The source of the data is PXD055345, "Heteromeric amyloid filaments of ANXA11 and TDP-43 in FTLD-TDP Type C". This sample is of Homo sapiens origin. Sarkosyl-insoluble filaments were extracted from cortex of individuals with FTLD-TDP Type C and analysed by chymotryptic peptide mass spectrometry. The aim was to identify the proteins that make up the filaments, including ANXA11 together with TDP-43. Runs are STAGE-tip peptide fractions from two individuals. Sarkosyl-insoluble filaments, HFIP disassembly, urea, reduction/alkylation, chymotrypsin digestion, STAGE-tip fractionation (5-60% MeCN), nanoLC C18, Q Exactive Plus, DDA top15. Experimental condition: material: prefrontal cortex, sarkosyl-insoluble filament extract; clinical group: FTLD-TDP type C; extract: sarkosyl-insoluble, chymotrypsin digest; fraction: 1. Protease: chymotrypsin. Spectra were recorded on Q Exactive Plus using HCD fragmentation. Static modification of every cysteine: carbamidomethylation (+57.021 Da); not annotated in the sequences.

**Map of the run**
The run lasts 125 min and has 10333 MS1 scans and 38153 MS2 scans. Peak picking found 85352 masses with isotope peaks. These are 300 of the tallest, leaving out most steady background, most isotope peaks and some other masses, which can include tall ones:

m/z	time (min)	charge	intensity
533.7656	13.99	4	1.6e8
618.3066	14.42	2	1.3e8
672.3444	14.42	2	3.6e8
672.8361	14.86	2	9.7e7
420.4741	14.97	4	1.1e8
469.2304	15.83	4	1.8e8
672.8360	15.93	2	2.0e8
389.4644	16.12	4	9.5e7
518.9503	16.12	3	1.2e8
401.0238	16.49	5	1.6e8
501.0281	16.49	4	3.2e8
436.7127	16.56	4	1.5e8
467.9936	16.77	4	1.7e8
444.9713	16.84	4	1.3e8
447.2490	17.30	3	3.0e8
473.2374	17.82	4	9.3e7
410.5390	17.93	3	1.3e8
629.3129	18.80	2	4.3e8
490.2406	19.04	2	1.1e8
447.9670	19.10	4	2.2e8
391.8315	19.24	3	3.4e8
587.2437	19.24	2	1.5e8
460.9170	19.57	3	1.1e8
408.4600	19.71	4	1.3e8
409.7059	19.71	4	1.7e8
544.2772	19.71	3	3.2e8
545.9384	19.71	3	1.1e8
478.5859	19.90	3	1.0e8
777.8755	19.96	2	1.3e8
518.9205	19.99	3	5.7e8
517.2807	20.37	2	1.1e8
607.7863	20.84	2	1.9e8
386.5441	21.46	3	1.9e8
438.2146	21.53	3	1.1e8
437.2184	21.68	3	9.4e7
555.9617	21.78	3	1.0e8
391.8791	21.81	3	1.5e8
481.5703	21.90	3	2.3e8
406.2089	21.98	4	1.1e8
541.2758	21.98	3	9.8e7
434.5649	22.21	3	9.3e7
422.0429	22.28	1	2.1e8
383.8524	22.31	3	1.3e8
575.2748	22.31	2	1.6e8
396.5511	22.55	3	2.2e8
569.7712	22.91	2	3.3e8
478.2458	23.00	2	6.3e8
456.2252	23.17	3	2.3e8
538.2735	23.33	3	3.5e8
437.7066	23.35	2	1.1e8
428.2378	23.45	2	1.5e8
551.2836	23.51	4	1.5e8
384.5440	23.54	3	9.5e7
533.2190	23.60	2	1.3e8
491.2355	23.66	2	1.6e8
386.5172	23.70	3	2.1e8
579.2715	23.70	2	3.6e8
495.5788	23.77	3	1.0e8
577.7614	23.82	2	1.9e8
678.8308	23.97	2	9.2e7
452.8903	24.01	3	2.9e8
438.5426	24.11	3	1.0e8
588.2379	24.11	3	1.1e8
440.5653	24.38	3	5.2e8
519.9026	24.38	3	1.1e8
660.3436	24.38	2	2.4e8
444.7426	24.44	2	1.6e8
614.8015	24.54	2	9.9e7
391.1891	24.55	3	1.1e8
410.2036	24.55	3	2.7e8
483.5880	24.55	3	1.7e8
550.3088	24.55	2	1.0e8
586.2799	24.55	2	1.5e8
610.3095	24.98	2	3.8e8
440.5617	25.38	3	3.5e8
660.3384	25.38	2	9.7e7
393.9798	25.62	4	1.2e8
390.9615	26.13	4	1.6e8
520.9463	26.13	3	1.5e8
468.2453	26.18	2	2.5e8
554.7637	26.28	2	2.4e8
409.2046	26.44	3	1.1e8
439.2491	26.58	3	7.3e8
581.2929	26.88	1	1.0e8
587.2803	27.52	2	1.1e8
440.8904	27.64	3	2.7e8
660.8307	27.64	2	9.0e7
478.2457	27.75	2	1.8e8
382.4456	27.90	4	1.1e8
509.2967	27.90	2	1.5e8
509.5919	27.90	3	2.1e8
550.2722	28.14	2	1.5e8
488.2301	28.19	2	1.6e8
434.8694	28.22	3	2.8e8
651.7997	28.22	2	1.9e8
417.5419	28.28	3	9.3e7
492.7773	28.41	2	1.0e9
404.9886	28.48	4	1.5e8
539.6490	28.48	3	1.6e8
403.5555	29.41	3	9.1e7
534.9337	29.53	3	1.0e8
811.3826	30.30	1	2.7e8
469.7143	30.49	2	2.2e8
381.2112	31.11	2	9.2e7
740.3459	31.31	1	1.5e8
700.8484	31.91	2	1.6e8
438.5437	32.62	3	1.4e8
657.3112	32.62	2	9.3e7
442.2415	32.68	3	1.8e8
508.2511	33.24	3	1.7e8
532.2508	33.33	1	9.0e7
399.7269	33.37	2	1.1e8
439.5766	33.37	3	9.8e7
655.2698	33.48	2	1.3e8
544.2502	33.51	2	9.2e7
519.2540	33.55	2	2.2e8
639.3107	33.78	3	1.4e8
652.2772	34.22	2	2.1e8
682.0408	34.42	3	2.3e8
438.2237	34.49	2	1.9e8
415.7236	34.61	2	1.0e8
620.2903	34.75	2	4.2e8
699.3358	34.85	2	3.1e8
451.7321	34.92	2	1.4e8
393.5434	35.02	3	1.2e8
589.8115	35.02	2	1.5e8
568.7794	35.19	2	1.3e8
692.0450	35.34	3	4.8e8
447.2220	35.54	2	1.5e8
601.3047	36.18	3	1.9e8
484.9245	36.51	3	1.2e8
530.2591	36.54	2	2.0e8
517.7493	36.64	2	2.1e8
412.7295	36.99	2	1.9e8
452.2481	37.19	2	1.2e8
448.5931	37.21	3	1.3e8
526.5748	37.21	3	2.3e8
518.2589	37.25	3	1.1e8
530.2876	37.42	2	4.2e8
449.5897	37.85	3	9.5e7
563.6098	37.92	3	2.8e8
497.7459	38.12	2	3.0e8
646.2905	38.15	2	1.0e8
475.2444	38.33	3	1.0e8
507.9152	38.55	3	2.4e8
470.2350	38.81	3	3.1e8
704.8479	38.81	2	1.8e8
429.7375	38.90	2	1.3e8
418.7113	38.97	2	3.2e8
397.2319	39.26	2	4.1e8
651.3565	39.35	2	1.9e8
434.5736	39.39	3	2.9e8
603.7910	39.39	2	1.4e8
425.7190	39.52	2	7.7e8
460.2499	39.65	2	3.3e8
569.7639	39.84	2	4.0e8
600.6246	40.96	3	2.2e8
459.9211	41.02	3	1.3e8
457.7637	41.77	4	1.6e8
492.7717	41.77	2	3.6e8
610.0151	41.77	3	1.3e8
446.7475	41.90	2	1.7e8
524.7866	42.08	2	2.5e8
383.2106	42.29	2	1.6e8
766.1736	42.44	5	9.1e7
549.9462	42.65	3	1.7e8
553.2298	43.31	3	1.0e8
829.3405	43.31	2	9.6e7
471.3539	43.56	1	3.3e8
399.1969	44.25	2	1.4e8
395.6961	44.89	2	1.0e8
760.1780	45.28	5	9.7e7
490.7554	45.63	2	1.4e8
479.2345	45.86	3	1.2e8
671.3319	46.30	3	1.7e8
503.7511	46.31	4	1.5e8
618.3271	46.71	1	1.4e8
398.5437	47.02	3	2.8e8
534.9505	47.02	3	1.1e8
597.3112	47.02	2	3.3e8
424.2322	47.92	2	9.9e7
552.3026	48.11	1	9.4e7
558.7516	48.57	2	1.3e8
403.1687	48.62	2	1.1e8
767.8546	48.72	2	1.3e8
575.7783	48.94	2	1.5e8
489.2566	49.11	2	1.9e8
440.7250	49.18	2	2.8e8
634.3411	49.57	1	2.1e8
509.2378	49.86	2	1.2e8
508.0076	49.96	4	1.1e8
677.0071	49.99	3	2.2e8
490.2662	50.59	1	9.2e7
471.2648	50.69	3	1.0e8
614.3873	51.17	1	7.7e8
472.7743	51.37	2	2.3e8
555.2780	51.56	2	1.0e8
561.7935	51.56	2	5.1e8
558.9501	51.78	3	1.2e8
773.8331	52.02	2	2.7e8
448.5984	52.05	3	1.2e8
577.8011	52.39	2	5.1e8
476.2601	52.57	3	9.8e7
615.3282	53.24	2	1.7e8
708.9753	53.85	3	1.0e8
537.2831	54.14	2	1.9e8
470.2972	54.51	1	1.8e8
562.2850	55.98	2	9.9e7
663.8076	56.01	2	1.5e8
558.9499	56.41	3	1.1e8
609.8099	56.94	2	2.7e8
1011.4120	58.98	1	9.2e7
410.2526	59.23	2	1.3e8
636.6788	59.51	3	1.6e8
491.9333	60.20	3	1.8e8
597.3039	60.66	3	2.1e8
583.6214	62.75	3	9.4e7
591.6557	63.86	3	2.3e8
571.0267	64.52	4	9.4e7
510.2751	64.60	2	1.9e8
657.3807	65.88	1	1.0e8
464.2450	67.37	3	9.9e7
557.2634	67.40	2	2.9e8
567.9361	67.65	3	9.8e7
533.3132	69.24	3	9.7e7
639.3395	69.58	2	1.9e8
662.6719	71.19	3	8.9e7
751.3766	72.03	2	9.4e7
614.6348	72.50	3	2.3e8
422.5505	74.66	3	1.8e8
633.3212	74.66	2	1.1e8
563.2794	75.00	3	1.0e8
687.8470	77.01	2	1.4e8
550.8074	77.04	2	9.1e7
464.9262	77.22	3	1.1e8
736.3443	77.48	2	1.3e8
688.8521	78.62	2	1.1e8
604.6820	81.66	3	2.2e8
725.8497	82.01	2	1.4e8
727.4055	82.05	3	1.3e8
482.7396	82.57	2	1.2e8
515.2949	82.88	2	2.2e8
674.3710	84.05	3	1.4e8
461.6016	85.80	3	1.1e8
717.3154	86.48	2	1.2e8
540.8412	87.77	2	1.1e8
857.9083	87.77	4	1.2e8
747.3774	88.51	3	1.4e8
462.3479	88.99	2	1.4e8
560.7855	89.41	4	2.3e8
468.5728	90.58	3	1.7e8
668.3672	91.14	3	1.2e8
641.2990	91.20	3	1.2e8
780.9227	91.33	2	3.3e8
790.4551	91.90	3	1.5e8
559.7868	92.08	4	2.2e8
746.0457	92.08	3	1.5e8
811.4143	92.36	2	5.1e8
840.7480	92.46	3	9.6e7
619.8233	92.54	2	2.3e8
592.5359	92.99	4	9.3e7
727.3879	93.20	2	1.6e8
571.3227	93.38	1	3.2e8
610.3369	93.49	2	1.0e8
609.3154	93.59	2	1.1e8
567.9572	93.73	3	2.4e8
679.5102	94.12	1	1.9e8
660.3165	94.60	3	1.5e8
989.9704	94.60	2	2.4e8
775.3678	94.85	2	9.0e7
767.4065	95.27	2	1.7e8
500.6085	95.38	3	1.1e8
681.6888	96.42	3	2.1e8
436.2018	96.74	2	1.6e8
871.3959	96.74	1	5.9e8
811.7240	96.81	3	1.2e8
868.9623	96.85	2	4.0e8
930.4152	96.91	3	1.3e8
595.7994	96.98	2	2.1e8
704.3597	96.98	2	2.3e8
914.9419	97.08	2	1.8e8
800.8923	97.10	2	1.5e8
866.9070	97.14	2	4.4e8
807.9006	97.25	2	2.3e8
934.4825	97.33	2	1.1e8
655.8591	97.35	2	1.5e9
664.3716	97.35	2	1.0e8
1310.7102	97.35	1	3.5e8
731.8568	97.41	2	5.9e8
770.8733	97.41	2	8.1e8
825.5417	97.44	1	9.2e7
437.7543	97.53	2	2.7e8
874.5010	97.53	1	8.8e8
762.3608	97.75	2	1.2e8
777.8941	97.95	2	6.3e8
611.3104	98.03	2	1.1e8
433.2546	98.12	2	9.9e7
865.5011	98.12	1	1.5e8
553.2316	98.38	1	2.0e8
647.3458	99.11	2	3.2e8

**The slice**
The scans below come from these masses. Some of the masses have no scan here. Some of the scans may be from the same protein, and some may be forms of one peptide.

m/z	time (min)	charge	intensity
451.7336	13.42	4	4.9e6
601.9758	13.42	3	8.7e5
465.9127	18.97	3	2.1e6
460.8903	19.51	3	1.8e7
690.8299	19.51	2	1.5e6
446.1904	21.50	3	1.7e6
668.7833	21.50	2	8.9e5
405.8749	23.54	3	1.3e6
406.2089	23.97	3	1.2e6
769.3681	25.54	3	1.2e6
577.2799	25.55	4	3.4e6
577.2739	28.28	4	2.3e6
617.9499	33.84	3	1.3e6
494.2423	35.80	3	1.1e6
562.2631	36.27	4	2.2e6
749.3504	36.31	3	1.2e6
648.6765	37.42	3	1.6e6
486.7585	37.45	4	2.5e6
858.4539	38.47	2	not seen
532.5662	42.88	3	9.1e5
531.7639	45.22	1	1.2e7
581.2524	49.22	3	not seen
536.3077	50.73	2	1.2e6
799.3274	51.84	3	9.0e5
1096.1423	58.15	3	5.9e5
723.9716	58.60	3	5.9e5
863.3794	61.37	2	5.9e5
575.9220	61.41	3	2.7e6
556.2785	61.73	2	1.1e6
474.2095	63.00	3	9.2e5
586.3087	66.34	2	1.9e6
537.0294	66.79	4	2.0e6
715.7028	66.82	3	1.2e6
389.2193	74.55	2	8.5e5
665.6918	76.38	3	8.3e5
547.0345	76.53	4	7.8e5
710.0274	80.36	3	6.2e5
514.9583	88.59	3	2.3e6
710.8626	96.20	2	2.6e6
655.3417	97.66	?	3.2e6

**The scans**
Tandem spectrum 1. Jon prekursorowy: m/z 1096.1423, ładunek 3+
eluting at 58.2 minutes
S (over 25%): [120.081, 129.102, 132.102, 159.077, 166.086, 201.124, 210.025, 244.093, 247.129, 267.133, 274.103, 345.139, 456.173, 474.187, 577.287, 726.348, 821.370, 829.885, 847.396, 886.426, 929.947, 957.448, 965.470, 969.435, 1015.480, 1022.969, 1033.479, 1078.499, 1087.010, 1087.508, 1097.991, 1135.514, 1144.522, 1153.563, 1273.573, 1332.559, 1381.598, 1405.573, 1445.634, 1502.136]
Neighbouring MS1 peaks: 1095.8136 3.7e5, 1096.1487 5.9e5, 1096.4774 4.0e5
Fragment assignments:
y1 +L 132.102
y2 +D 247.129
y9 847.396
b11 1153.563
b11^2 577.287
b18^2 969.435
b20^2 +EQ 1097.991
b26^2 1405.573
b25-NH3^2 1332.559
int SAD 274.103
int ASAD 345.139
Plausible peptides: {"KTAMSTPHVAEPAEN(+0.98)EQDEQDENGAEASADL at M+1": "25%", "KTAMSTPHVAEPAENEQDEQDEN(+0.98)GAEASADL at M+1": "20%", "KTAMSTPHVAEPAENEQ(+0.98)DEQDENGAEASADL at M+1": "5%", "other": "50%"}
Source protein: Moesin (MSN, P26038), if the peptide is right

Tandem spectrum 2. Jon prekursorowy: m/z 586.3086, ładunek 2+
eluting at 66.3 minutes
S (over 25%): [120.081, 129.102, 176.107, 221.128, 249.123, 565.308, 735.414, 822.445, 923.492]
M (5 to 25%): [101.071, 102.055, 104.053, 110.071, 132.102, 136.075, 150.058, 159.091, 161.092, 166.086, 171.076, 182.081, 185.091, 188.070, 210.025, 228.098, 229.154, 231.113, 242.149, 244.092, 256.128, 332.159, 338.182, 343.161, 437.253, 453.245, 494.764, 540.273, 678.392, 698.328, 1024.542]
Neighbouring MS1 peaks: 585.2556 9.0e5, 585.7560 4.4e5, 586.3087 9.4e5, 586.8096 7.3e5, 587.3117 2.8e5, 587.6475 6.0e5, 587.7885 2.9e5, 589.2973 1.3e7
Fragment assignments:
y1 +Y 182.081
y2 +R 338.182
y3 +V 437.253
y4 +Q 565.308
y5 +I 678.392
y6 +G 735.414
y7 +S 822.445
y8 +T 923.492
y9 +T 1024.542
b2 +FT 249.123
y8-H2O^2 453.245
b2-H2O 231.113
b3-H2O 332.159
a2 221.128
int IQ 242.149
imm. Q 101.071
imm. F 120.081
imm. Y 136.075
Plausible peptides: {"FTTSGIQVRY": "99%"}
Source protein: AP-1 complex subunit mu-1 (AP1M1, Q9BXS5)

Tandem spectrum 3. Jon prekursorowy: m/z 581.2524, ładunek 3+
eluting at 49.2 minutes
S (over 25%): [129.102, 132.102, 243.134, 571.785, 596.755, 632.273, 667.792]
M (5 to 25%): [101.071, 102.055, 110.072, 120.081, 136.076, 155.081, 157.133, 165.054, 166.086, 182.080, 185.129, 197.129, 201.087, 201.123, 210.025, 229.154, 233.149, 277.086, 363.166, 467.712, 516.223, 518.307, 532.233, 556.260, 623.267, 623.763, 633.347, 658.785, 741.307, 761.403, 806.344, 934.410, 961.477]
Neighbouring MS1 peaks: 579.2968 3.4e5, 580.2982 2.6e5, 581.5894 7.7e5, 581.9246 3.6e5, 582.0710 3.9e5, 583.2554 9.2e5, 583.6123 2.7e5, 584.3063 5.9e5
Fragment assignments:
y1 +L 132.102
b4 556.260
b7 +SYQ 934.410
b7^2 467.712
b8^2 +E 532.233
b9^2 +E 596.755
b10^2 +A 632.273
b11^2 +A 667.792
b12^2 +M(+15.99) 741.307
y2-H2O 243.134
b10-H2O^2 623.267
b10-NH3^2 623.763
b11-H2O^2 658.785
int EA 201.087
int M(+15.99)E 277.086
int HSYQ 516.223
imm. Q 101.071
imm. E 102.055
imm. H 110.072
imm. F 120.081
imm. Y 136.076
Plausible peptides: {"FRDHSYQEEAAM(+15.99)EL": "99%"}
Source protein: Myelin-oligodendrocyte glycoprotein (MOG, Q16653)

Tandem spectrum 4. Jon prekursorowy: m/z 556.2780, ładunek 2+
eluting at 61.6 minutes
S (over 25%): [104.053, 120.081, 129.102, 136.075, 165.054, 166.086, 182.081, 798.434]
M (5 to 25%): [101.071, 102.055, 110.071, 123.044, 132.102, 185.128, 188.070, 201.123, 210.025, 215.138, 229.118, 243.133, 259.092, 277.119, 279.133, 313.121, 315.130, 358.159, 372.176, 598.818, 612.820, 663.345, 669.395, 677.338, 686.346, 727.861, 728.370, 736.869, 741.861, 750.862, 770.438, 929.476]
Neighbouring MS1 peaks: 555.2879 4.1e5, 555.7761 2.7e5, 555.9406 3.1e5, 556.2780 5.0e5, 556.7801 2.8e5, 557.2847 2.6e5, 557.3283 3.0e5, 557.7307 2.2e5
Fragment assignments:
y1 +Y 182.081
y2 +M 313.121
b6 669.395
b7 +E 798.434
b8 +M 929.476
a7 770.438
int AQD 315.130
int DLE 358.159
imm. Q 101.071
imm. E 102.055
imm. M 104.053
imm. Y 136.075
Plausible peptides: {"KIAQDLEMY at M+1": "80%", "other": "20%"}
Source protein: Moesin (MSN, P26038) (or a close relative), if the peptide is right

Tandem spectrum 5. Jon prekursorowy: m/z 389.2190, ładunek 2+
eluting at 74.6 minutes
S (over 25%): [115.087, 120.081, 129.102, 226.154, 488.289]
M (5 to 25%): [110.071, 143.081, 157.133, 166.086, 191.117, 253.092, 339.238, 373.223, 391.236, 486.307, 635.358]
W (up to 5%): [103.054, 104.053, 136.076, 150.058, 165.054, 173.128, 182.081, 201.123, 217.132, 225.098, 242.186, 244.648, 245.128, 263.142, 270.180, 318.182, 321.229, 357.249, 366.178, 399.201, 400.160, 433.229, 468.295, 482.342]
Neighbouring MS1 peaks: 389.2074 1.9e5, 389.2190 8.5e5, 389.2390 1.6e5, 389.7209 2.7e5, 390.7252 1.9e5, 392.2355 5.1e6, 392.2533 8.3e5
Fragment assignments:
y1 +M 150.058
y2 +L 263.142
y3 +K 391.236
y4 +P 488.289
y4^2 244.648
y5 +F 635.358
y5^2 318.182
b2 +AA 143.081
y3-H2O 373.223
a2 115.087
int FP-CO 217.132
int PK 226.154
int KL 242.186
int FP 245.128
int PKL 339.238
int FPKL 486.307
imm. M 104.053
imm. F 120.081
Plausible peptides: {"AAFPKLM": "99%"}
Source protein: Coatomer subunit delta (ARCN1, P48444)

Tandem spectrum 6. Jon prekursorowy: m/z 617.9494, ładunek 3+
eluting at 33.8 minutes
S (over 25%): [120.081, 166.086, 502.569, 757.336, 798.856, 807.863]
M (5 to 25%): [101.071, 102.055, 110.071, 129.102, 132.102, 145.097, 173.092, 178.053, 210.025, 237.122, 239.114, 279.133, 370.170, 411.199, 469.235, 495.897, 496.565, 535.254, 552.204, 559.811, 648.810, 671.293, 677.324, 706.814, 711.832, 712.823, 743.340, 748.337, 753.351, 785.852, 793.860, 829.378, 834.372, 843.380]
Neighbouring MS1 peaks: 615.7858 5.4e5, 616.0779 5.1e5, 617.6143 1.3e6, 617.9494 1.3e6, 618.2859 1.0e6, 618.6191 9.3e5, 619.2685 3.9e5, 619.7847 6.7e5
Fragment assignments:
y1 +F 166.086
y2 +A 237.122
b2 +TA 173.092
b4 +TH 411.199
b11^2 648.810
b12^2 +G 677.324
b13^2 +C 757.336
b14^2 +T 807.863
b15^2 +A 843.380
b13-H2O^2 748.337
b14-H2O^2 798.856
b15-H2O^2 834.372
a2 145.097
int TH 239.114
imm. E 102.055
imm. H 110.071
imm. F 120.081
Plausible peptides: {"TATHEDKERLDGCTAF at M+1": "90%"}
Source protein: Bifunctional 3'-phosphoadenosine 5'-phosphosulfate synthase 1 (PAPSS1, O43252)

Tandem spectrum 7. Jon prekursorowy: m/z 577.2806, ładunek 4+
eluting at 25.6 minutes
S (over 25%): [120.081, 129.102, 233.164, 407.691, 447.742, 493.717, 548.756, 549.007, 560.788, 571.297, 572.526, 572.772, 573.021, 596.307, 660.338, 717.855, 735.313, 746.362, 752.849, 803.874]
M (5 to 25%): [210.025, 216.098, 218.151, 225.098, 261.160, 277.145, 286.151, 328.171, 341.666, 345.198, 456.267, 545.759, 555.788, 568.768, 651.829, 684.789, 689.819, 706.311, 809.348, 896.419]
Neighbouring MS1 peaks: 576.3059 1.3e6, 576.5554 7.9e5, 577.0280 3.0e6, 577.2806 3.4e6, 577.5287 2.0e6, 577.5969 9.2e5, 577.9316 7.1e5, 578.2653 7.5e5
Fragment assignments:
y7^2 447.742
y9^2 +PE 560.788
y10^2 +A 596.307
y11^2 +Q 660.338
y12^2 +D 717.855
y13^2 +G 746.362
y14^2 +D 803.874
b3 +RNG 328.171
b4 +K 456.267
b5 +D 571.297
b5^2 286.151
b7^2 +QD 407.691
b9^2 +GD 493.717
b13^2 706.311
y11-NH3^2 651.829
b5-H2O^2 277.145
b6-NH3^2 341.666
prec-H2O^4 572.526
prec-NH3^4 572.772
prec-NH3^4+i 573.021
Plausible peptides: {"RNGKDQDGDQAPEYRGRTEL at M+1": "99%"}
Source protein: Myelin-oligodendrocyte glycoprotein (MOG, Q16653)

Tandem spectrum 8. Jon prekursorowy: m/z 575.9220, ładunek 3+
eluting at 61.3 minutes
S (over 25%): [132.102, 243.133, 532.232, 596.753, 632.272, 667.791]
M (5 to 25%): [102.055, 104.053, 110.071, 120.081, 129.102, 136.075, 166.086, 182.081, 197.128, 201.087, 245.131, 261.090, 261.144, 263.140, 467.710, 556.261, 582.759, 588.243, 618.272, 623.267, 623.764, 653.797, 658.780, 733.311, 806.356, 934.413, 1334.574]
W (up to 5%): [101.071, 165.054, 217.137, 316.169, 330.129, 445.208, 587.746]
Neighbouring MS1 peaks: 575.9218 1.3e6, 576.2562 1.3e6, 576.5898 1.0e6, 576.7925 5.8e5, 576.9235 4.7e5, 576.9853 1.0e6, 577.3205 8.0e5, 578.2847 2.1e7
Compared with scan 3, this peptide measures about 15.99 Da lighter. Recurring here: that scan's b4, b7, b7^2, b8^2, b9^2, b10^2, b11^2 and y1. Moved by the same mass, divided by the ion's charge: scan 3's b12^2 to 733.311.
Fragment assignments:
y1 +L 132.102
y2 +E 261.144
b4 556.261
b6 +SY 806.356
b7 +Q 934.413
b7^2 467.710
b8^2 +E 532.232
b9^2 +E 596.753
b10^2 +A 632.272
b11 +A 1334.574
b11^2 667.791
b12^2 +M 733.311
y2-H2O 243.133
y4-H2O 445.208
b9-H2O^2 587.746
b9-NH3^2 588.243
b10-H2O^2 623.267
b10-NH3^2 623.764
b11-H2O^2 658.780
int EA 201.087
int ME 261.090
int EEA 330.129
imm. Q 101.071
imm. E 102.055
imm. M 104.053
imm. H 110.071
imm. F 120.081
imm. Y 136.075
Plausible peptides: {"FRDHSYQEEAAMEL": "99%"}
Source protein: Myelin-oligodendrocyte glycoprotein (MOG, Q16653)

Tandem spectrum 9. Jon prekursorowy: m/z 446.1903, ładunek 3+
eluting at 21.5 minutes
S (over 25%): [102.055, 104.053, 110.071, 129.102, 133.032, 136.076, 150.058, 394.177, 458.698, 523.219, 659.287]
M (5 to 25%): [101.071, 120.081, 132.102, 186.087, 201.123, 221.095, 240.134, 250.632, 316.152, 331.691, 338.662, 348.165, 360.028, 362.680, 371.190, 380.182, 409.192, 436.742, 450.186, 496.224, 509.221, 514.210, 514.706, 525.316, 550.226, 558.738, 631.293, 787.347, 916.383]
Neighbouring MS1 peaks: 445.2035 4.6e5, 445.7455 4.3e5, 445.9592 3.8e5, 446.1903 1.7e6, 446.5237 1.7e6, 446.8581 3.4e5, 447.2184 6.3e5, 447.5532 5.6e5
Fragment assignments:
y1 +M 150.058
y2 +A 221.095
b3 +RDH 409.192
b4 +S 496.224
b5 +Y 659.287
b6 +Q 787.347
b6^2 394.177
b7 +E 916.383
b7^2 458.698
b8^2 +E 523.219
b9^2 +A 558.738
b7-NH3^2 450.186
b8-H2O^2 514.210
b8-NH3^2 514.706
a5 631.293
imm. Q 101.071
imm. E 102.055
imm. M 104.053
imm. H 110.071
imm. Y 136.076
Plausible peptides: {"RDHSYQEEAAM": "99%"}
Source protein: Myelin-oligodendrocyte glycoprotein (MOG, Q16653)

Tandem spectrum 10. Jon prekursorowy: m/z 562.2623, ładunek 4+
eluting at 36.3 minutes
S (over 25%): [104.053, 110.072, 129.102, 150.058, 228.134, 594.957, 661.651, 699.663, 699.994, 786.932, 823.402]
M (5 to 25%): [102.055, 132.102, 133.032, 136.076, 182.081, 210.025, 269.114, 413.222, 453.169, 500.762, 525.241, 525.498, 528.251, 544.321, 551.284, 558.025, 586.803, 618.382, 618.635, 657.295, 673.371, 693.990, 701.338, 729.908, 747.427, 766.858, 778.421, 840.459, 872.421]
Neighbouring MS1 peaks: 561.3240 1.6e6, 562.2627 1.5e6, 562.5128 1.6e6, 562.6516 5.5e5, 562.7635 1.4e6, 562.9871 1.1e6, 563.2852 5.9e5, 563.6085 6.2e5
Fragment assignments:
y1 +M 150.058
b4 413.222
b5 +D 528.251
b6 +E 657.295
b8 +SK 872.421
b9^2 +K 500.762
b10^2 +T 551.284
b11^2 +A 586.803
b13^2 +ND 701.338
b14^2 +M 766.858
b15^2 +I 823.402
b16^3 +H 594.957
b17^3 +A 618.635
b18^3 +E 661.651
b19^3 +N 699.663
imm. E 102.055
imm. M 104.053
imm. H 110.072
Plausible peptides: {"ANARDESKKTANDMIHAENM": "99%"}
Source protein: Moesin (MSN, P26038)

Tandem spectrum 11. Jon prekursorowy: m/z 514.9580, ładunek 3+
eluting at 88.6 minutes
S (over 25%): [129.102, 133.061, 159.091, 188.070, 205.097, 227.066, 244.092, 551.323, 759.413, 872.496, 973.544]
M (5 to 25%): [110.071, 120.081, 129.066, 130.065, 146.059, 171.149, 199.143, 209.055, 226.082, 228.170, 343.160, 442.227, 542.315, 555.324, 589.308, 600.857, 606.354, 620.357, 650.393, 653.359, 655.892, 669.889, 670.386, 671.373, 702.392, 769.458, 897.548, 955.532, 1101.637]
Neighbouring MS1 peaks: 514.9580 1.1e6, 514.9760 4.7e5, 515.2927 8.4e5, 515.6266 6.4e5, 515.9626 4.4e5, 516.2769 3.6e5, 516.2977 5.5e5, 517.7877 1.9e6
Fragment assignments:
y1 +W 205.097
y4 +REV 589.308
y5 +L 702.392
y6 +G 759.413
y7 +I 872.496
y8 +T 973.544
y9 +K 1101.637
y9^2 551.323
y10^2 +V 600.857
y11^2 +V 650.393
b2 +DQ 244.092
b3 +V 343.160
b4 +V 442.227
b6 +KT 671.373
b11^2 620.357
b12^2 +V 669.889
y8-H2O 955.532
y9-H2O^2 542.315
b2-H2O 226.082
b2-NH3 227.066
b6-H2O 653.359
int VV-CO 171.149
int VV 199.143
int VK 228.170
imm. W 159.091
b12^2+i 670.386
Plausible peptides: {"DQVVKTIGLREVW": "99%"}
Source protein: Moesin (MSN, P26038) (or a close relative)

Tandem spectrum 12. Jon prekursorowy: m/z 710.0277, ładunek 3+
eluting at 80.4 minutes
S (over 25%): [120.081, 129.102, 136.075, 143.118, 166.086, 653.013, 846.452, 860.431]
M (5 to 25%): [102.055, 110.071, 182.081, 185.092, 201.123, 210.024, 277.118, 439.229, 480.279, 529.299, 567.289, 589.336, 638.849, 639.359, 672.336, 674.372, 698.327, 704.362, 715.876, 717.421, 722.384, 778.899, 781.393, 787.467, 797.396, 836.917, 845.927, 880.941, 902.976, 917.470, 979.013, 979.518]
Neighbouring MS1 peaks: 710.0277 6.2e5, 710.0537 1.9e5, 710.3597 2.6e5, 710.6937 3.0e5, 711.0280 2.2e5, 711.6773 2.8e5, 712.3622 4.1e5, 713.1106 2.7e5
Fragment assignments:
y5 589.336
y6 +K 717.421
y7 +E 846.452
y8^2 +L 480.279
y12^2 715.876
y13^2 +M 781.393
y15^2 +AQ 880.941
b4 439.229
b5 +Q 567.289
b6 +M 698.327
b7 +V 797.396
y14-NH3^2 836.917
prec-NH3^3 704.362
imm. E 102.055
Plausible peptides: {"(-17.03)-QQKAQMVQEDLEKTRAEL": "99%"}
Source protein: Moesin (MSN, P26038)

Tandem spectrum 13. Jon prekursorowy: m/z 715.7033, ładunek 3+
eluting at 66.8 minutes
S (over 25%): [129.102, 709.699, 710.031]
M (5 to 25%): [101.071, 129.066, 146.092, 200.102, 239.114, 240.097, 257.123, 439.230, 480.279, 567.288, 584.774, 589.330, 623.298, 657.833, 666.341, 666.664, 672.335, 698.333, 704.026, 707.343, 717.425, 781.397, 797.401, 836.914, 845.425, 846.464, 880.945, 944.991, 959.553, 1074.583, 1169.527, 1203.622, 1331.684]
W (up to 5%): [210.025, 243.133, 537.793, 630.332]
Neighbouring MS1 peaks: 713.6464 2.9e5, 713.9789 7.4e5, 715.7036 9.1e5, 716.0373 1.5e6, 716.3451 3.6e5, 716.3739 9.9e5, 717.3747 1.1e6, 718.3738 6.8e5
Against scan 12, the neutral mass is about 17.03 Da heavier. Shared peaks include scan 12's y5, y6, y7, y8^2, y13^2 and y15^2.
Fragment assignments:
y5 589.330
y6 +K 717.425
y7 +E 846.464
y8 +L 959.553
y8^2 480.279
y9 +D 1074.583
y9^2 537.793
y10 +E 1203.622
y11 +Q 1331.684
y11^2 666.341
y13^2 +MV 781.397
y14^2 +Q 845.425
y15^2 +A 880.945
y16^2 +K 944.991
y16^3 630.332
b2 +QQ 257.123
y2-H2O 243.133
y11-NH3^2 657.833
y14-NH3^2 836.914
b2-H2O 239.114
b2-NH3 240.097
b4-NH3 439.230
b5-NH3 567.288
b6-NH3 698.333
b7-NH3 797.401
b10-NH3 1169.527
b10-H2O^2 584.774
a1 101.071
prec-H2O^3 709.699
prec-NH3^3 710.031
int AQ 200.102
Plausible peptides: {"QQKAQMVQEDLEKTRAEL": "99%"}
Source protein: Moesin (MSN, P26038)

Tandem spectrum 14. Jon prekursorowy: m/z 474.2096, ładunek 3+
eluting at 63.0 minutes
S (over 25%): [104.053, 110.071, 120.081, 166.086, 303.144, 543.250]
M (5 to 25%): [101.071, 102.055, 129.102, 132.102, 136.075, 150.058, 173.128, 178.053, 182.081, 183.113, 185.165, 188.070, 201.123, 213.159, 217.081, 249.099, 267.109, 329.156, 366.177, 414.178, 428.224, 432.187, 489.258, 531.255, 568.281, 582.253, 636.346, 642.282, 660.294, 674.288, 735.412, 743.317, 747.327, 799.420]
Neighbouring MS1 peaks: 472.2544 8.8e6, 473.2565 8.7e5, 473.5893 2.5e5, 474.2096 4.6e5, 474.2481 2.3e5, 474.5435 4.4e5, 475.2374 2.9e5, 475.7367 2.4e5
Fragment assignments:
y1 +F 166.086
y2 +H 303.144
y3 +E 432.187
y4 +V 531.255
y5 +E 660.294
y6 +S 747.327
b3 +RGD 329.156
b4 +V 428.224
b5 +D 543.250
b6 +M 674.288
y3-H2O 414.178
y5-H2O 642.282
b7-H2O 743.317
int SE 217.081
int EH-H2O 249.099
int EH 267.109
int VEH 366.177
imm. E 102.055
imm. M 104.053
imm. H 110.071
imm. F 120.081
Plausible peptides: {"RGDVDMSEVEHF": "99%"}
Source protein: AP-1 complex subunit mu-1 (AP1M1, Q9BXS5)

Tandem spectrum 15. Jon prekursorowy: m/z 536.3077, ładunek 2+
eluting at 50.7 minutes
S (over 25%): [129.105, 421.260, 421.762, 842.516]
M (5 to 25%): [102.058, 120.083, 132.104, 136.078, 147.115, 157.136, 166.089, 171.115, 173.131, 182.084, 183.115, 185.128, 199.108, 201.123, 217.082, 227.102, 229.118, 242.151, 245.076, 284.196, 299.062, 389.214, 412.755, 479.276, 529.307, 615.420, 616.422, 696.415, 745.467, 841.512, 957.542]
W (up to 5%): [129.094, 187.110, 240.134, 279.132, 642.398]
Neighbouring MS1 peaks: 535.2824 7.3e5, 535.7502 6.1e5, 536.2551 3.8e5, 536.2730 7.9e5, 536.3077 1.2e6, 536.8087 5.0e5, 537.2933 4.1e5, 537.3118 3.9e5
Fragment assignments: -
Plausible peptides: not identified

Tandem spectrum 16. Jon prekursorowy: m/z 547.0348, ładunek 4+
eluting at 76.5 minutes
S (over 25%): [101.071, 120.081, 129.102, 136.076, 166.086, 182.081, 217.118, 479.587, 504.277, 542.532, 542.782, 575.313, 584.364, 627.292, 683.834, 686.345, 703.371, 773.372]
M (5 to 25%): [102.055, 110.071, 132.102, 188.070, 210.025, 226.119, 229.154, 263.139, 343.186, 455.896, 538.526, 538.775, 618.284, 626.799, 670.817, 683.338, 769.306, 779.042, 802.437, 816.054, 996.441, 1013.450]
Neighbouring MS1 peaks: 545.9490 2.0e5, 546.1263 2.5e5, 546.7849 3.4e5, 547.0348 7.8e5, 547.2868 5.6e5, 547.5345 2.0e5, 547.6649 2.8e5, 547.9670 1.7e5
Fragment assignments:
y1 +L 132.102
y4 +SER 504.277
y5 +A 575.313
y6 +Q 703.371
y7 +V 802.437
y6-NH3 686.345
y6-H2O^2 343.186
b6-NH3 769.306
b8-NH3 996.441
b10-H2O^2 626.799
b10-NH3^2 627.292
b11-H2O^2 683.338
b11-NH3^2 683.834
a1 101.071
prec-H2O^4 542.532
prec-NH3^4 542.782
imm. E 102.055
Plausible peptides: {"QQEREDLNKELVQASERL": "90%"}
Source protein: Serine/threonine-protein kinase MRCK alpha (CDC42BPA, Q5VT25)

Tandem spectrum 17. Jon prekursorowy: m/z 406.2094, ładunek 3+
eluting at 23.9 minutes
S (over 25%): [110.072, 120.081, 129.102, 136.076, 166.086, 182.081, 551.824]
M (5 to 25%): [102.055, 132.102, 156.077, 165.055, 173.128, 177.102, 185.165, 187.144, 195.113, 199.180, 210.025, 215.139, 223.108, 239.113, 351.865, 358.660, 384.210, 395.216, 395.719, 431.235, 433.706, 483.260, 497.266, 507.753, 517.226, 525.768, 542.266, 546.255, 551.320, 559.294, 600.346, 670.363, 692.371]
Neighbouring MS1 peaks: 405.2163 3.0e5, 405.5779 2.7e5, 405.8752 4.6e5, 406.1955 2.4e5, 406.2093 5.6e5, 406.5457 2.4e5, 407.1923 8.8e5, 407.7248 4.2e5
Fragment assignments:
y1 +F 166.086
y2 +G 223.108
y5 +PPE 546.255
b5 542.266
b6 +K 670.363
b7^2 +P 384.210
b9^2 +PE 497.266
b10^2 +G 525.768
imm. E 102.055
imm. F 120.081
Plausible peptides: {"AREGQKPPEGF at M+1": "99%"}
Source protein: Bifunctional 3'-phosphoadenosine 5'-phosphosulfate synthase 1 (PAPSS1, O43252)

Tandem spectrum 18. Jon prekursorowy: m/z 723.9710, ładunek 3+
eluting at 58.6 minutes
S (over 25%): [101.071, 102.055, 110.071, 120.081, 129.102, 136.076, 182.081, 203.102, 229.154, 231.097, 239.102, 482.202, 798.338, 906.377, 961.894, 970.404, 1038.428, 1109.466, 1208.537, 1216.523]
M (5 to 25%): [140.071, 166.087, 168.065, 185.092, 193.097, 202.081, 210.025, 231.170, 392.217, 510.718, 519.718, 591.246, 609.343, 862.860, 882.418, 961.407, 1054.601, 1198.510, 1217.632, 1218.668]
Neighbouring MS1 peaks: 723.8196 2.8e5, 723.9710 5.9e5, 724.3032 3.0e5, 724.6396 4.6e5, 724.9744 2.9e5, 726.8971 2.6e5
Fragment assignments:
y1 +Y 182.081
y3 +HY 482.202
y6 +STQ 798.338
y13^2 862.860
y14^2 +S 906.377
y15^2 +Q 970.404
b2 +TE 231.097
y15-H2O^2 961.407
y15-NH3^2 961.894
a2 203.102
imm. Q 101.071
imm. E 102.055
imm. H 110.071
imm. F 120.081
imm. Y 136.076
Plausible peptides: {"TEQSYDRSFEESTQHYY": "90%"}
Source protein: Calcium-responsive transactivator (SS18L1, O75177)

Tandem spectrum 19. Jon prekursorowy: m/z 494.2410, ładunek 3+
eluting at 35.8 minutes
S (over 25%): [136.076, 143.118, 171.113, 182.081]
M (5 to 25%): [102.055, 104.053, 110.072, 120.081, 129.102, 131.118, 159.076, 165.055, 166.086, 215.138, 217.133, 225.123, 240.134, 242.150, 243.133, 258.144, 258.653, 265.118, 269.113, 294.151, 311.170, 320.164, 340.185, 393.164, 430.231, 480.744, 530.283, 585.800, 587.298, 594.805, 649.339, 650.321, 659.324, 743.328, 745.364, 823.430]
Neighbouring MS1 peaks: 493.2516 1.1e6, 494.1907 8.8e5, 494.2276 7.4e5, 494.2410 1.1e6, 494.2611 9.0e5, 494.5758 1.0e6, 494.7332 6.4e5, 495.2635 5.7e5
Fragment assignments:
y1 +Y 182.081
y6 823.430
y7^2 +H 480.744
y8^2 +V 530.283
y9^2 +E 594.805
y10^2 +E 659.324
b10^2 650.321
y9-H2O^2 585.800
a2 265.118
imm. E 102.055
imm. H 110.072
imm. Y 136.076
Plausible peptides: {"YEEVHDLERKY": "99%"}
Source protein: Nucleosome assembly protein 1-like 4 (NAP1L4, Q99733) (or a close relative)

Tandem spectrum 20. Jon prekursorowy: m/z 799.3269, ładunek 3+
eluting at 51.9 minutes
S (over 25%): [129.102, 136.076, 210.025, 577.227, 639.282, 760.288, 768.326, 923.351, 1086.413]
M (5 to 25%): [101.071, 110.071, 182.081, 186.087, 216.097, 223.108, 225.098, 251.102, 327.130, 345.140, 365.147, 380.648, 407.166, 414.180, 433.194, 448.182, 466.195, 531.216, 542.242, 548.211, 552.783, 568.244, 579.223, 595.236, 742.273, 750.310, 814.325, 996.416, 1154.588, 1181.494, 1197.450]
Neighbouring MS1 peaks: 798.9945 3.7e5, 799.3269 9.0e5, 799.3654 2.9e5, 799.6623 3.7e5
Fragment assignments:
y1 +Y 182.081
y5 548.211
y7 +PD 760.288
y7^2 380.648
y8 +Y 923.351
y9 +Y 1086.413
y14^2 814.325
b2 +SH 225.098
b6 568.244
b7 +A 639.282
b8 +E 768.326
b9^2 +P 433.194
b10 +M 996.416
b12 +GQ 1181.494
y7-H2O 742.273
y10-NH3 1197.450
b8-H2O 750.310
int QG 186.087
int SQ 216.097
int YY 327.130
int PDGH 407.166
int PMGQ 414.180
int PMGQQ 542.242
imm. Q 101.071
imm. H 110.071
imm. Y 136.076
Plausible peptides: {"SHSQGAAEPMGQQYYPDGHGDY at M+1": "99%"}
Source protein: Calcium-responsive transactivator (SS18L1, O75177)

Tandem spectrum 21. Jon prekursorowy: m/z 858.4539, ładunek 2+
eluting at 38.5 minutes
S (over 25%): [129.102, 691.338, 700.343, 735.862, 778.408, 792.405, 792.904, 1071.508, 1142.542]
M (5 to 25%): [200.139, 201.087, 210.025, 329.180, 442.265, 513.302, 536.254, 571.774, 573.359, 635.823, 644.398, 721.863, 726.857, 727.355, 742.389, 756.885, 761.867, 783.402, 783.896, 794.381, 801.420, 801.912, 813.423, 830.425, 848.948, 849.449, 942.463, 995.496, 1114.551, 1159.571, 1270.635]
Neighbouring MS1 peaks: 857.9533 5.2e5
Fragment assignments:
y5 573.359
y6 +A 644.398
b2 +AK 200.139
b3 +E 329.180
b6 +RQE 742.389
b7 +A 813.423
b8 +E 942.463
b9 +E 1071.508
b9^2 536.254
b10 +A 1142.542
b10^2 571.774
b11 +K 1270.635
b11^2 635.823
b12^2 +E 700.343
b13^2 +A 735.862
b14^2 +L 792.405
b12-H2O^2 691.338
b13-H2O^2 726.857
b13-NH3^2 727.355
b14-H2O^2 783.402
b14-NH3^2 783.896
a10 1114.551
prec-H2O^2 848.948
int EA 201.087
int KEAL 442.265
b14^2+i 792.904
prec-H2O^2+i 849.449
Plausible peptides: {"AKERQEAEEAKEALL at M+1": "99%"}
Source protein: Moesin (MSN, P26038)

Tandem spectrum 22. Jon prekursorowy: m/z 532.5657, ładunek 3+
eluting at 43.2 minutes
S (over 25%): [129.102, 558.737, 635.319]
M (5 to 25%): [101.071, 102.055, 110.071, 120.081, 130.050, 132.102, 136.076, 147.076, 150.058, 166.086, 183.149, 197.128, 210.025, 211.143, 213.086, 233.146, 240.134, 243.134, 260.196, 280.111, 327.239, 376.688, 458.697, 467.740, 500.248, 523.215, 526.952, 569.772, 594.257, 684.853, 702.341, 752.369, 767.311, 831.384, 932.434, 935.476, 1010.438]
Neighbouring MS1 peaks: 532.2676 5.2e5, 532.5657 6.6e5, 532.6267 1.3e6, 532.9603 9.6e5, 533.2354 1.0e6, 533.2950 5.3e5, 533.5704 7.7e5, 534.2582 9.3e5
Fragment assignments:
y1 +L 132.102
b7^2 458.697
b8^2 +E 523.215
b9^2 +A 558.737
b10^2 +A 594.257
y2-H2O 243.134
imm. Q 101.071
imm. E 102.055
imm. H 110.071
imm. Y 136.076
Plausible peptides: {"RDHSYQEEAAM(+15.99)EL at M+1": "90%"}
Source protein: Myelin-oligodendrocyte glycoprotein (MOG, Q16653)

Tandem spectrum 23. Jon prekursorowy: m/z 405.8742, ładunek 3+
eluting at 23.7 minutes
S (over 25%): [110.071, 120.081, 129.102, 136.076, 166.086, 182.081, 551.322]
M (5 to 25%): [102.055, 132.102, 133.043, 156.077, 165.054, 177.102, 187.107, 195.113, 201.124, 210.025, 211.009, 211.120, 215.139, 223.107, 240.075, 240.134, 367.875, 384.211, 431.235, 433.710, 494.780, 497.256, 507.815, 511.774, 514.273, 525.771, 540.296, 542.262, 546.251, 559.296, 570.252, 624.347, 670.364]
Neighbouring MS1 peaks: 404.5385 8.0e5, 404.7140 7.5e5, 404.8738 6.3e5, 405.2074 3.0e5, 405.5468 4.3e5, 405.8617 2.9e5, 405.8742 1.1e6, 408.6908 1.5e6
Fragment assignments:
y1 +F 166.086
y2 +G 223.107
y5 +PPE 546.251
b5 542.262
b6 +K 670.364
b7^2 +P 384.211
b9^2 +PE 497.256
b10^2 +G 525.771
b2-NH3 211.120
a5 514.273
imm. E 102.055
imm. F 120.081
Plausible peptides: {"AREGQKPPEGF": "99%"}
Source protein: Bifunctional 3'-phosphoadenosine 5'-phosphosulfate synthase 1 (PAPSS1, O43252)

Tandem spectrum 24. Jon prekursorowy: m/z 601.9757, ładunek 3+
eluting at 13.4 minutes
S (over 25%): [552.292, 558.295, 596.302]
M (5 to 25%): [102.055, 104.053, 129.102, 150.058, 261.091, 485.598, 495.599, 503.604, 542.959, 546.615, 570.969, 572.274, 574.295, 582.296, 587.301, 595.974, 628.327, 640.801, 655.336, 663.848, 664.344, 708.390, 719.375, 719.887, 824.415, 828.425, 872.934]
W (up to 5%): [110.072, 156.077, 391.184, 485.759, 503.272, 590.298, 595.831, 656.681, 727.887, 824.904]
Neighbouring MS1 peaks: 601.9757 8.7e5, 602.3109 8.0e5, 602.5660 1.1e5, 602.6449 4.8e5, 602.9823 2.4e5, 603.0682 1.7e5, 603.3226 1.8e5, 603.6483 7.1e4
Fragment assignments:
y1 +M 150.058
y14^2 824.415
b8^2 485.759
b10^2 +RE 628.327
b11^2 +A 663.848
b12^2 +K 727.887
y2-H2O 261.091
b11-NH3^2 655.336
b12-NH3^2 719.375
prec-H2O^3 595.974
prec-NH3^3 596.302
imm. E 102.055
imm. M 104.053
b11^2+i 664.344
Plausible peptides: {"RAVRETQEREAKAEM": "90%"}
Source protein: Coatomer subunit delta (ARCN1, P48444)

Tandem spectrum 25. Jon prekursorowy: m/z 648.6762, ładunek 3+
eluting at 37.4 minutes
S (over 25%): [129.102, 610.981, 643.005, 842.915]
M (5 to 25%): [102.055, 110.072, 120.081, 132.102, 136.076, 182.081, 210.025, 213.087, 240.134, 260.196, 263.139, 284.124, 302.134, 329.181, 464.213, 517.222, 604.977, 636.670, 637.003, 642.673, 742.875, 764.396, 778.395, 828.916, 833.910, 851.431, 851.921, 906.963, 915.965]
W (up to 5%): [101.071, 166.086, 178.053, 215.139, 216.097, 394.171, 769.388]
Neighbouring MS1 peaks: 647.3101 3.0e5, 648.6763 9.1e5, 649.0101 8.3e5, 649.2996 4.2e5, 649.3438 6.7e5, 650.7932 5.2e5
Fragment assignments:
y1 +L 132.102
y2 +K 260.196
b12^2 742.875
b13^2 +A 778.395
b14^2 +E 842.915
b15^2 +K 906.963
b13-H2O^2 769.388
b14-H2O^2 833.910
a1 102.055
a2 215.139
prec-H2O^3 642.673
prec-NH3^3 643.005
int QS 216.097
int AEK 329.181
imm. Q 101.071
Plausible peptides: {"ELEQERKRAQSEAEKL": "90%"}
Source protein: Moesin (MSN, P26038)

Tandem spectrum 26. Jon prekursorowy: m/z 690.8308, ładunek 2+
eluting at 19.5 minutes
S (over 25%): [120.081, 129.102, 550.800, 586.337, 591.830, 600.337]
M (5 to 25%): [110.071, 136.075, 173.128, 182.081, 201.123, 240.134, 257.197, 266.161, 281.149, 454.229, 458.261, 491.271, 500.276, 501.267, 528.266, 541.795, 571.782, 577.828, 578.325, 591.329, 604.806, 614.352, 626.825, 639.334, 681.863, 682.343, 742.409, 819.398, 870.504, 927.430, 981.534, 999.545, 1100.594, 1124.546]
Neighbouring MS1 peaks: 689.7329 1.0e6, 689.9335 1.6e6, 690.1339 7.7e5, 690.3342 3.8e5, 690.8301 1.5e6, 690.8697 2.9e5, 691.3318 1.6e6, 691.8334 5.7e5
Fragment assignments:
y1 +Y 182.081
y4 +KSG 454.229
y7 +EVH 819.398
y10^2 +FNK 604.806
b8 927.430
b9^2 +K 528.266
b10^2 +S 571.782
b10-H2O 1124.546
imm. H 110.071
imm. F 120.081
imm. Y 136.075
Plausible peptides: {"GDFNKEVHKSGY": "99%"}
Source protein: Moesin (MSN, P26038)
Another precursor seems to contribute: KKEDIQKETVY/2 at m/z 690.87, with b2 257.197, y2 281.149, b4 501.267, b5 614.352, y5 639.334, b6 742.409, b7 870.504, b8 999.545, b9 1100.594

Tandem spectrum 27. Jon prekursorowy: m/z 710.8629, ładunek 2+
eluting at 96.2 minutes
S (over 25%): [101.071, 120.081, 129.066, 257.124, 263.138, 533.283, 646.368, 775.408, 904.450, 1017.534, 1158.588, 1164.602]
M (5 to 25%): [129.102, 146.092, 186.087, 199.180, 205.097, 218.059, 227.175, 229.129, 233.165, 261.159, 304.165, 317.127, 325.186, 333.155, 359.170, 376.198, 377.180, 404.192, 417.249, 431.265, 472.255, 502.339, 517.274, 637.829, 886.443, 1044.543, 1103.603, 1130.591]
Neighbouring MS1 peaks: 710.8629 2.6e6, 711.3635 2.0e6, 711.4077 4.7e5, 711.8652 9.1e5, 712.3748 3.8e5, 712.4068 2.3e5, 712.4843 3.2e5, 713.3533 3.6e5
Fragment assignments:
y2 +PF 263.138
y3 +N 377.180
y4 +R 533.283
y5 +L 646.368
y6 +E 775.408
y7 +E 904.450
y8 +L 1017.534
y9 +F 1164.602
b2 +AG 129.066
b3 +Q 257.124
b4 +F 404.192
b5 +L 517.274
b9 1044.543
b10 +N 1158.588
y3-H2O 359.170
y7-H2O 886.443
y10-H2O^2 637.829
a2 101.071
a3 229.129
a4 376.198
a10 1130.591
int GQ 186.087
int FL-CO 233.165
int FL 261.159
int GQF 333.155
imm. F 120.081
Plausible peptides: {"AGQFLEELRNPF": "99%"}
Source protein: Myelin-oligodendrocyte glycoprotein (MOG, Q16653)

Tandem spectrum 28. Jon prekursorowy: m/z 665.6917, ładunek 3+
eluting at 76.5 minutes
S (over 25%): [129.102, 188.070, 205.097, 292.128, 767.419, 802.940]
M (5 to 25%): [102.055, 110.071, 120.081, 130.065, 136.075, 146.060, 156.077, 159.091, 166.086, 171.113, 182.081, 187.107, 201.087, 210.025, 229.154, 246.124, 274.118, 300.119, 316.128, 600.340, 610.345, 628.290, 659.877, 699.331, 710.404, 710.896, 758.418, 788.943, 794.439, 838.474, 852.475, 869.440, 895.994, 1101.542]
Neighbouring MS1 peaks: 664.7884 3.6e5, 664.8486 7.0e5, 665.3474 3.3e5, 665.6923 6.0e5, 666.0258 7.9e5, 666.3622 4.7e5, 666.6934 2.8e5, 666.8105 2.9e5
Fragment assignments:
y1 +W 205.097
y2 +S 292.128
b6 600.340
b12^2 610.345
b13^2 +V 659.877
b14^2 +T 710.404
b15^2 +N 767.419
b16^2 +A 802.940
b17^2 +V 852.475
b18^2 +S 895.994
y2-H2O 274.118
b15-H2O^2 758.418
b16-NH3^2 794.439
int AV 171.113
int VS 187.107
imm. E 102.055
imm. W 159.091
Plausible peptides: {"KLETGAPRPPATVTNAVSW": "90%"}
Source protein: AP-1 complex subunit mu-1 (AP1M1, Q9BXS5)

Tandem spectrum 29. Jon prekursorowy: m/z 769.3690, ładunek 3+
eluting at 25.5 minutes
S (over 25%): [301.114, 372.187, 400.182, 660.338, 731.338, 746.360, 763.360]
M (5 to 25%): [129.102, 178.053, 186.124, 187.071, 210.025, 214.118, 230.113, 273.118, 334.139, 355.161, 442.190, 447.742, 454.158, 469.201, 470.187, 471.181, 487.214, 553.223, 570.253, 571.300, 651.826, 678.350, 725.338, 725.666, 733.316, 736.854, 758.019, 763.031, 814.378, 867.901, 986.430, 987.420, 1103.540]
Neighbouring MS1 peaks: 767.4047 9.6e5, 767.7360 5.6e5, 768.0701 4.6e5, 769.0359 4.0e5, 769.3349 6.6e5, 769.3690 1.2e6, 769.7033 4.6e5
Fragment assignments:
y7^2 447.742
y11^2 660.338
y13^2 +GD 746.360
y15^2 +QD 867.901
b5 571.300
b7 +QD 814.378
b9 +GD 986.430
y9-NH3 1103.540
y11-NH3^2 651.826
prec-H2O^3 763.031
prec-NH3^3 763.360
int QDG 301.114
int KDQ 372.187
int KDQD 487.214
Plausible peptides: {"RNGKDQDGDQAPEYRGRTEL at M+1": "60%", "other": "40%"}
Source protein: Myelin-oligodendrocyte glycoprotein (MOG, Q16653), if the peptide is right

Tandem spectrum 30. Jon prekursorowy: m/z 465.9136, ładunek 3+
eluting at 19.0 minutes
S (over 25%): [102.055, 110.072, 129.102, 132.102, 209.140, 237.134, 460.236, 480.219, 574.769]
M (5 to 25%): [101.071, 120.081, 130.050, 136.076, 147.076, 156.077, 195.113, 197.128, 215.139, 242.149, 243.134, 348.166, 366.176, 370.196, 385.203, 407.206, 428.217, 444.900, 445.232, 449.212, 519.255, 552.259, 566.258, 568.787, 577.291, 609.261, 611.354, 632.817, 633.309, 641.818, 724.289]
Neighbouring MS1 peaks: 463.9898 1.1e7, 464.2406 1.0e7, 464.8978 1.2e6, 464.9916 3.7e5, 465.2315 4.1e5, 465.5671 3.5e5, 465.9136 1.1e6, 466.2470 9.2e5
Fragment assignments:
y1 +L 132.102
b2 +HV 237.134
b3 +E 366.176
b4 +N 480.219
b5 +E 609.261
b6 +D 724.289
b9^2 +KKG 519.255
b10^2 +V 568.787
b11^2 +Q 632.817
y2-H2O 242.149
y2-NH3 243.134
b3-H2O 348.166
a2 209.140
prec-NH3^3 460.236
imm. Q 101.071
imm. E 102.055
imm. H 110.072
Plausible peptides: {"HVENEDKKGVQL": "99%"}
Source protein: Coatomer subunit delta (ARCN1, P48444)

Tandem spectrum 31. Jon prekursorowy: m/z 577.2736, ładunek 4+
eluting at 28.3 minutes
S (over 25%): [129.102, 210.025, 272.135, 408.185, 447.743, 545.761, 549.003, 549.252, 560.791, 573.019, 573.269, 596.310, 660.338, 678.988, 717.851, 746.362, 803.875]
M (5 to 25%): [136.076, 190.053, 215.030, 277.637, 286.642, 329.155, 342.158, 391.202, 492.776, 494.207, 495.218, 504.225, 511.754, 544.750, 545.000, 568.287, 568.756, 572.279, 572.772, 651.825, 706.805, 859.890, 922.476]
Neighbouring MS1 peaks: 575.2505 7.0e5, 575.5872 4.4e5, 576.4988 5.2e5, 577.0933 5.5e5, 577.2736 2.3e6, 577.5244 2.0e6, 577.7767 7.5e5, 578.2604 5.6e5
Fragment assignments:
y7^2 447.743
y9^2 +PE 560.791
y10^2 +A 596.310
y11^2 +Q 660.338
y12^2 +D 717.851
y13^2 +G 746.362
y14^2 +D 803.875
y18^3 678.988
b2 +RN(+0.98) 272.135
b3 +G 329.155
b5 +KD 572.279
b5^2 286.642
b7^2 +QD 408.185
b9^2 +GD 494.207
b13^2 706.805
y11-NH3^2 651.825
b5-H2O^2 277.637
b6-NH3^2 342.158
prec-H2O^4 572.772
prec-NH3^4 573.019
imm. Y 136.076
prec-NH3^4+i 573.269
Plausible peptides: {"RN(+0.98)GKDQDGDQAPEYRGRTEL": "98%"}
Source protein: Myelin-oligodendrocyte glycoprotein (MOG, Q16653)

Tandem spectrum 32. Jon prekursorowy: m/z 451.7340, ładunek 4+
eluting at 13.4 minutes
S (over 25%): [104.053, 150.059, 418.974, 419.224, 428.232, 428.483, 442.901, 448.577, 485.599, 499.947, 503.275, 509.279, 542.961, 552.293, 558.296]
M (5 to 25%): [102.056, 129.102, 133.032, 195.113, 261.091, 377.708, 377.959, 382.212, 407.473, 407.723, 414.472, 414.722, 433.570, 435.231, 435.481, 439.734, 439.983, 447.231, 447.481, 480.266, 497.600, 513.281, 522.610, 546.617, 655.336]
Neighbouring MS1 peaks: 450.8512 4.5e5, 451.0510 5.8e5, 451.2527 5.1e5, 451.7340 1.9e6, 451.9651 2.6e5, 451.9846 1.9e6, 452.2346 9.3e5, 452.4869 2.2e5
Fragment assignments:
y1 +M 150.059
b10^3 419.224
b11^3 +A 442.901
b12^3 +K 485.599
b13^3 +A 509.279
b14^3 +E 552.293
y2-H2O 261.091
b11-NH3^2 655.336
prec-H2O^4 447.231
prec-NH3^4 447.481
imm. E 102.056
imm. M 104.053
Plausible peptides: {"RAVRETQEREAKAEM": "80%", "other": "20%"}
Source protein: Coatomer subunit delta (ARCN1, P48444), if the peptide is right

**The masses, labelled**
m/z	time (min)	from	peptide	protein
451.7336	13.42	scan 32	RAVRETQEREAKAEM (uncertain)	ARCN1, if the peptide is right
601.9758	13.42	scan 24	RAVRETQEREAKAEM	ARCN1
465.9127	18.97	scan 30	HVENEDKKGVQL	ARCN1
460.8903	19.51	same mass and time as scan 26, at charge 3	GDFNKEVHKSGY	MSN
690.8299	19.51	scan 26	GDFNKEVHKSGY	MSN
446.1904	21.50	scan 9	RDHSYQEEAAM	MOG
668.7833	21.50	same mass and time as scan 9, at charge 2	RDHSYQEEAAM	MOG
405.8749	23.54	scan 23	AREGQKPPEGF	PAPSS1
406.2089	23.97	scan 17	AREGQKPPEGF at M+1	PAPSS1
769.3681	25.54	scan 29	RNGKDQDGDQAPEYRGRTEL at M+1 (uncertain)	MOG, if the peptide is right
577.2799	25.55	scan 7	RNGKDQDGDQAPEYRGRTEL at M+1	MOG
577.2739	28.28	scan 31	RN(+0.98)GKDQDGDQAPEYRGRTEL	MOG
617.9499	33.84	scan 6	TATHEDKERLDGCTAF at M+1	PAPSS1
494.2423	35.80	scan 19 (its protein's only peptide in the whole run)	YEEVHDLERKY	NAP1L4 (or a close relative) (rests on one peptide)
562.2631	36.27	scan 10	ANARDESKKTANDMIHAENM	MSN
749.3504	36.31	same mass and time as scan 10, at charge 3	ANARDESKKTANDMIHAENM	MSN
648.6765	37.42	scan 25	ELEQERKRAQSEAEKL	MSN
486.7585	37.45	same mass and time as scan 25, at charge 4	ELEQERKRAQSEAEKL	MSN
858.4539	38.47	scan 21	AKERQEAEEAKEALL at M+1	MSN
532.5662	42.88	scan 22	RDHSYQEEAAM(+15.99)EL at M+1	MOG
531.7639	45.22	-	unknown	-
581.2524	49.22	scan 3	FRDHSYQEEAAM(+15.99)EL	MOG
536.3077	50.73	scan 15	unknown	-
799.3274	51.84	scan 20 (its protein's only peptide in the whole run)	SHSQGAAEPMGQQYYPDGHGDY at M+1	SS18L1 (rests on one peptide)
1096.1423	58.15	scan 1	KTAMSTPHVAEPAEN(+0.98)EQDEQDENGAEASADL at M+1 (only a guess)	MSN, if the peptide is right
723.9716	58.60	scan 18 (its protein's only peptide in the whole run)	TEQSYDRSFEESTQHYY	SS18L1 (rests on one peptide)
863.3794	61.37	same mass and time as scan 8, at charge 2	FRDHSYQEEAAMEL	MOG
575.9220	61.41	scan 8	FRDHSYQEEAAMEL	MOG
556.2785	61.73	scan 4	KIAQDLEMY at M+1 (uncertain)	MSN (or a close relative), if the peptide is right
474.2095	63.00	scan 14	RGDVDMSEVEHF	AP1M1
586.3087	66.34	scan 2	FTTSGIQVRY	AP1M1
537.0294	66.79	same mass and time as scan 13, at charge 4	QQKAQMVQEDLEKTRAEL	MSN
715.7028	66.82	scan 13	QQKAQMVQEDLEKTRAEL	MSN
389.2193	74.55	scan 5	AAFPKLM	ARCN1
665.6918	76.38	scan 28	KLETGAPRPPATVTNAVSW	AP1M1
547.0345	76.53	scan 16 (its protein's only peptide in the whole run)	QQEREDLNKELVQASERL	CDC42BPA (rests on one peptide)
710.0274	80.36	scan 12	(-17.03)-QQKAQMVQEDLEKTRAEL	MSN
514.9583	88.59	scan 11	DQVVKTIGLREVW	MSN (or a close relative)
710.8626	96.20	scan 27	AGQFLEELRNPF	MOG
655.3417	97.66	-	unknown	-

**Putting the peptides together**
- Scans 2, 14 and 28: 3 peptides of AP-1 complex subunit mu-1 (AP1M1, Q9BXS5). These scans cover residues 22-33, 141-159 and 385-394 of its 423 residues.
- Scans 3, 7, 8, 9, 22, 27 and 31: 5 peptides of Myelin-oligodendrocyte glycoprotein (MOG, Q16653). These scans cover residues 81-100, 129-142 and 236-247 of its 247 residues. Scan 29 may belong here too.
- Scans 5, 24 and 30: 3 peptides of Coatomer subunit delta (ARCN1, P48444). These scans cover residues 34-40, 145-159 and 316-327 of its 511 residues. Scan 32 may belong here too.
- Scans 6, 17 and 23: 2 peptides of Bifunctional 3'-phosphoadenosine 5'-phosphosulfate synthase 1 (PAPSS1, O43252). These scans cover residues 311-326 and 595-605 of its 624 residues.
- Scans 10, 11, 12, 13, 21, 25 and 26: 6 peptides of Moesin (MSN, P26038). These scans cover residues 31-43, 135-146, 374-404, 446-463 and 530-549 of its 577 residues. 1 of the peptides could also come from a close relative. Scans 1 and 4 may belong here too.
- Scans 18 and 20: 2 peptides of Calcium-responsive transactivator (SS18L1, O75177). These scans cover residues 258-279 and 287-303 of its 396 residues.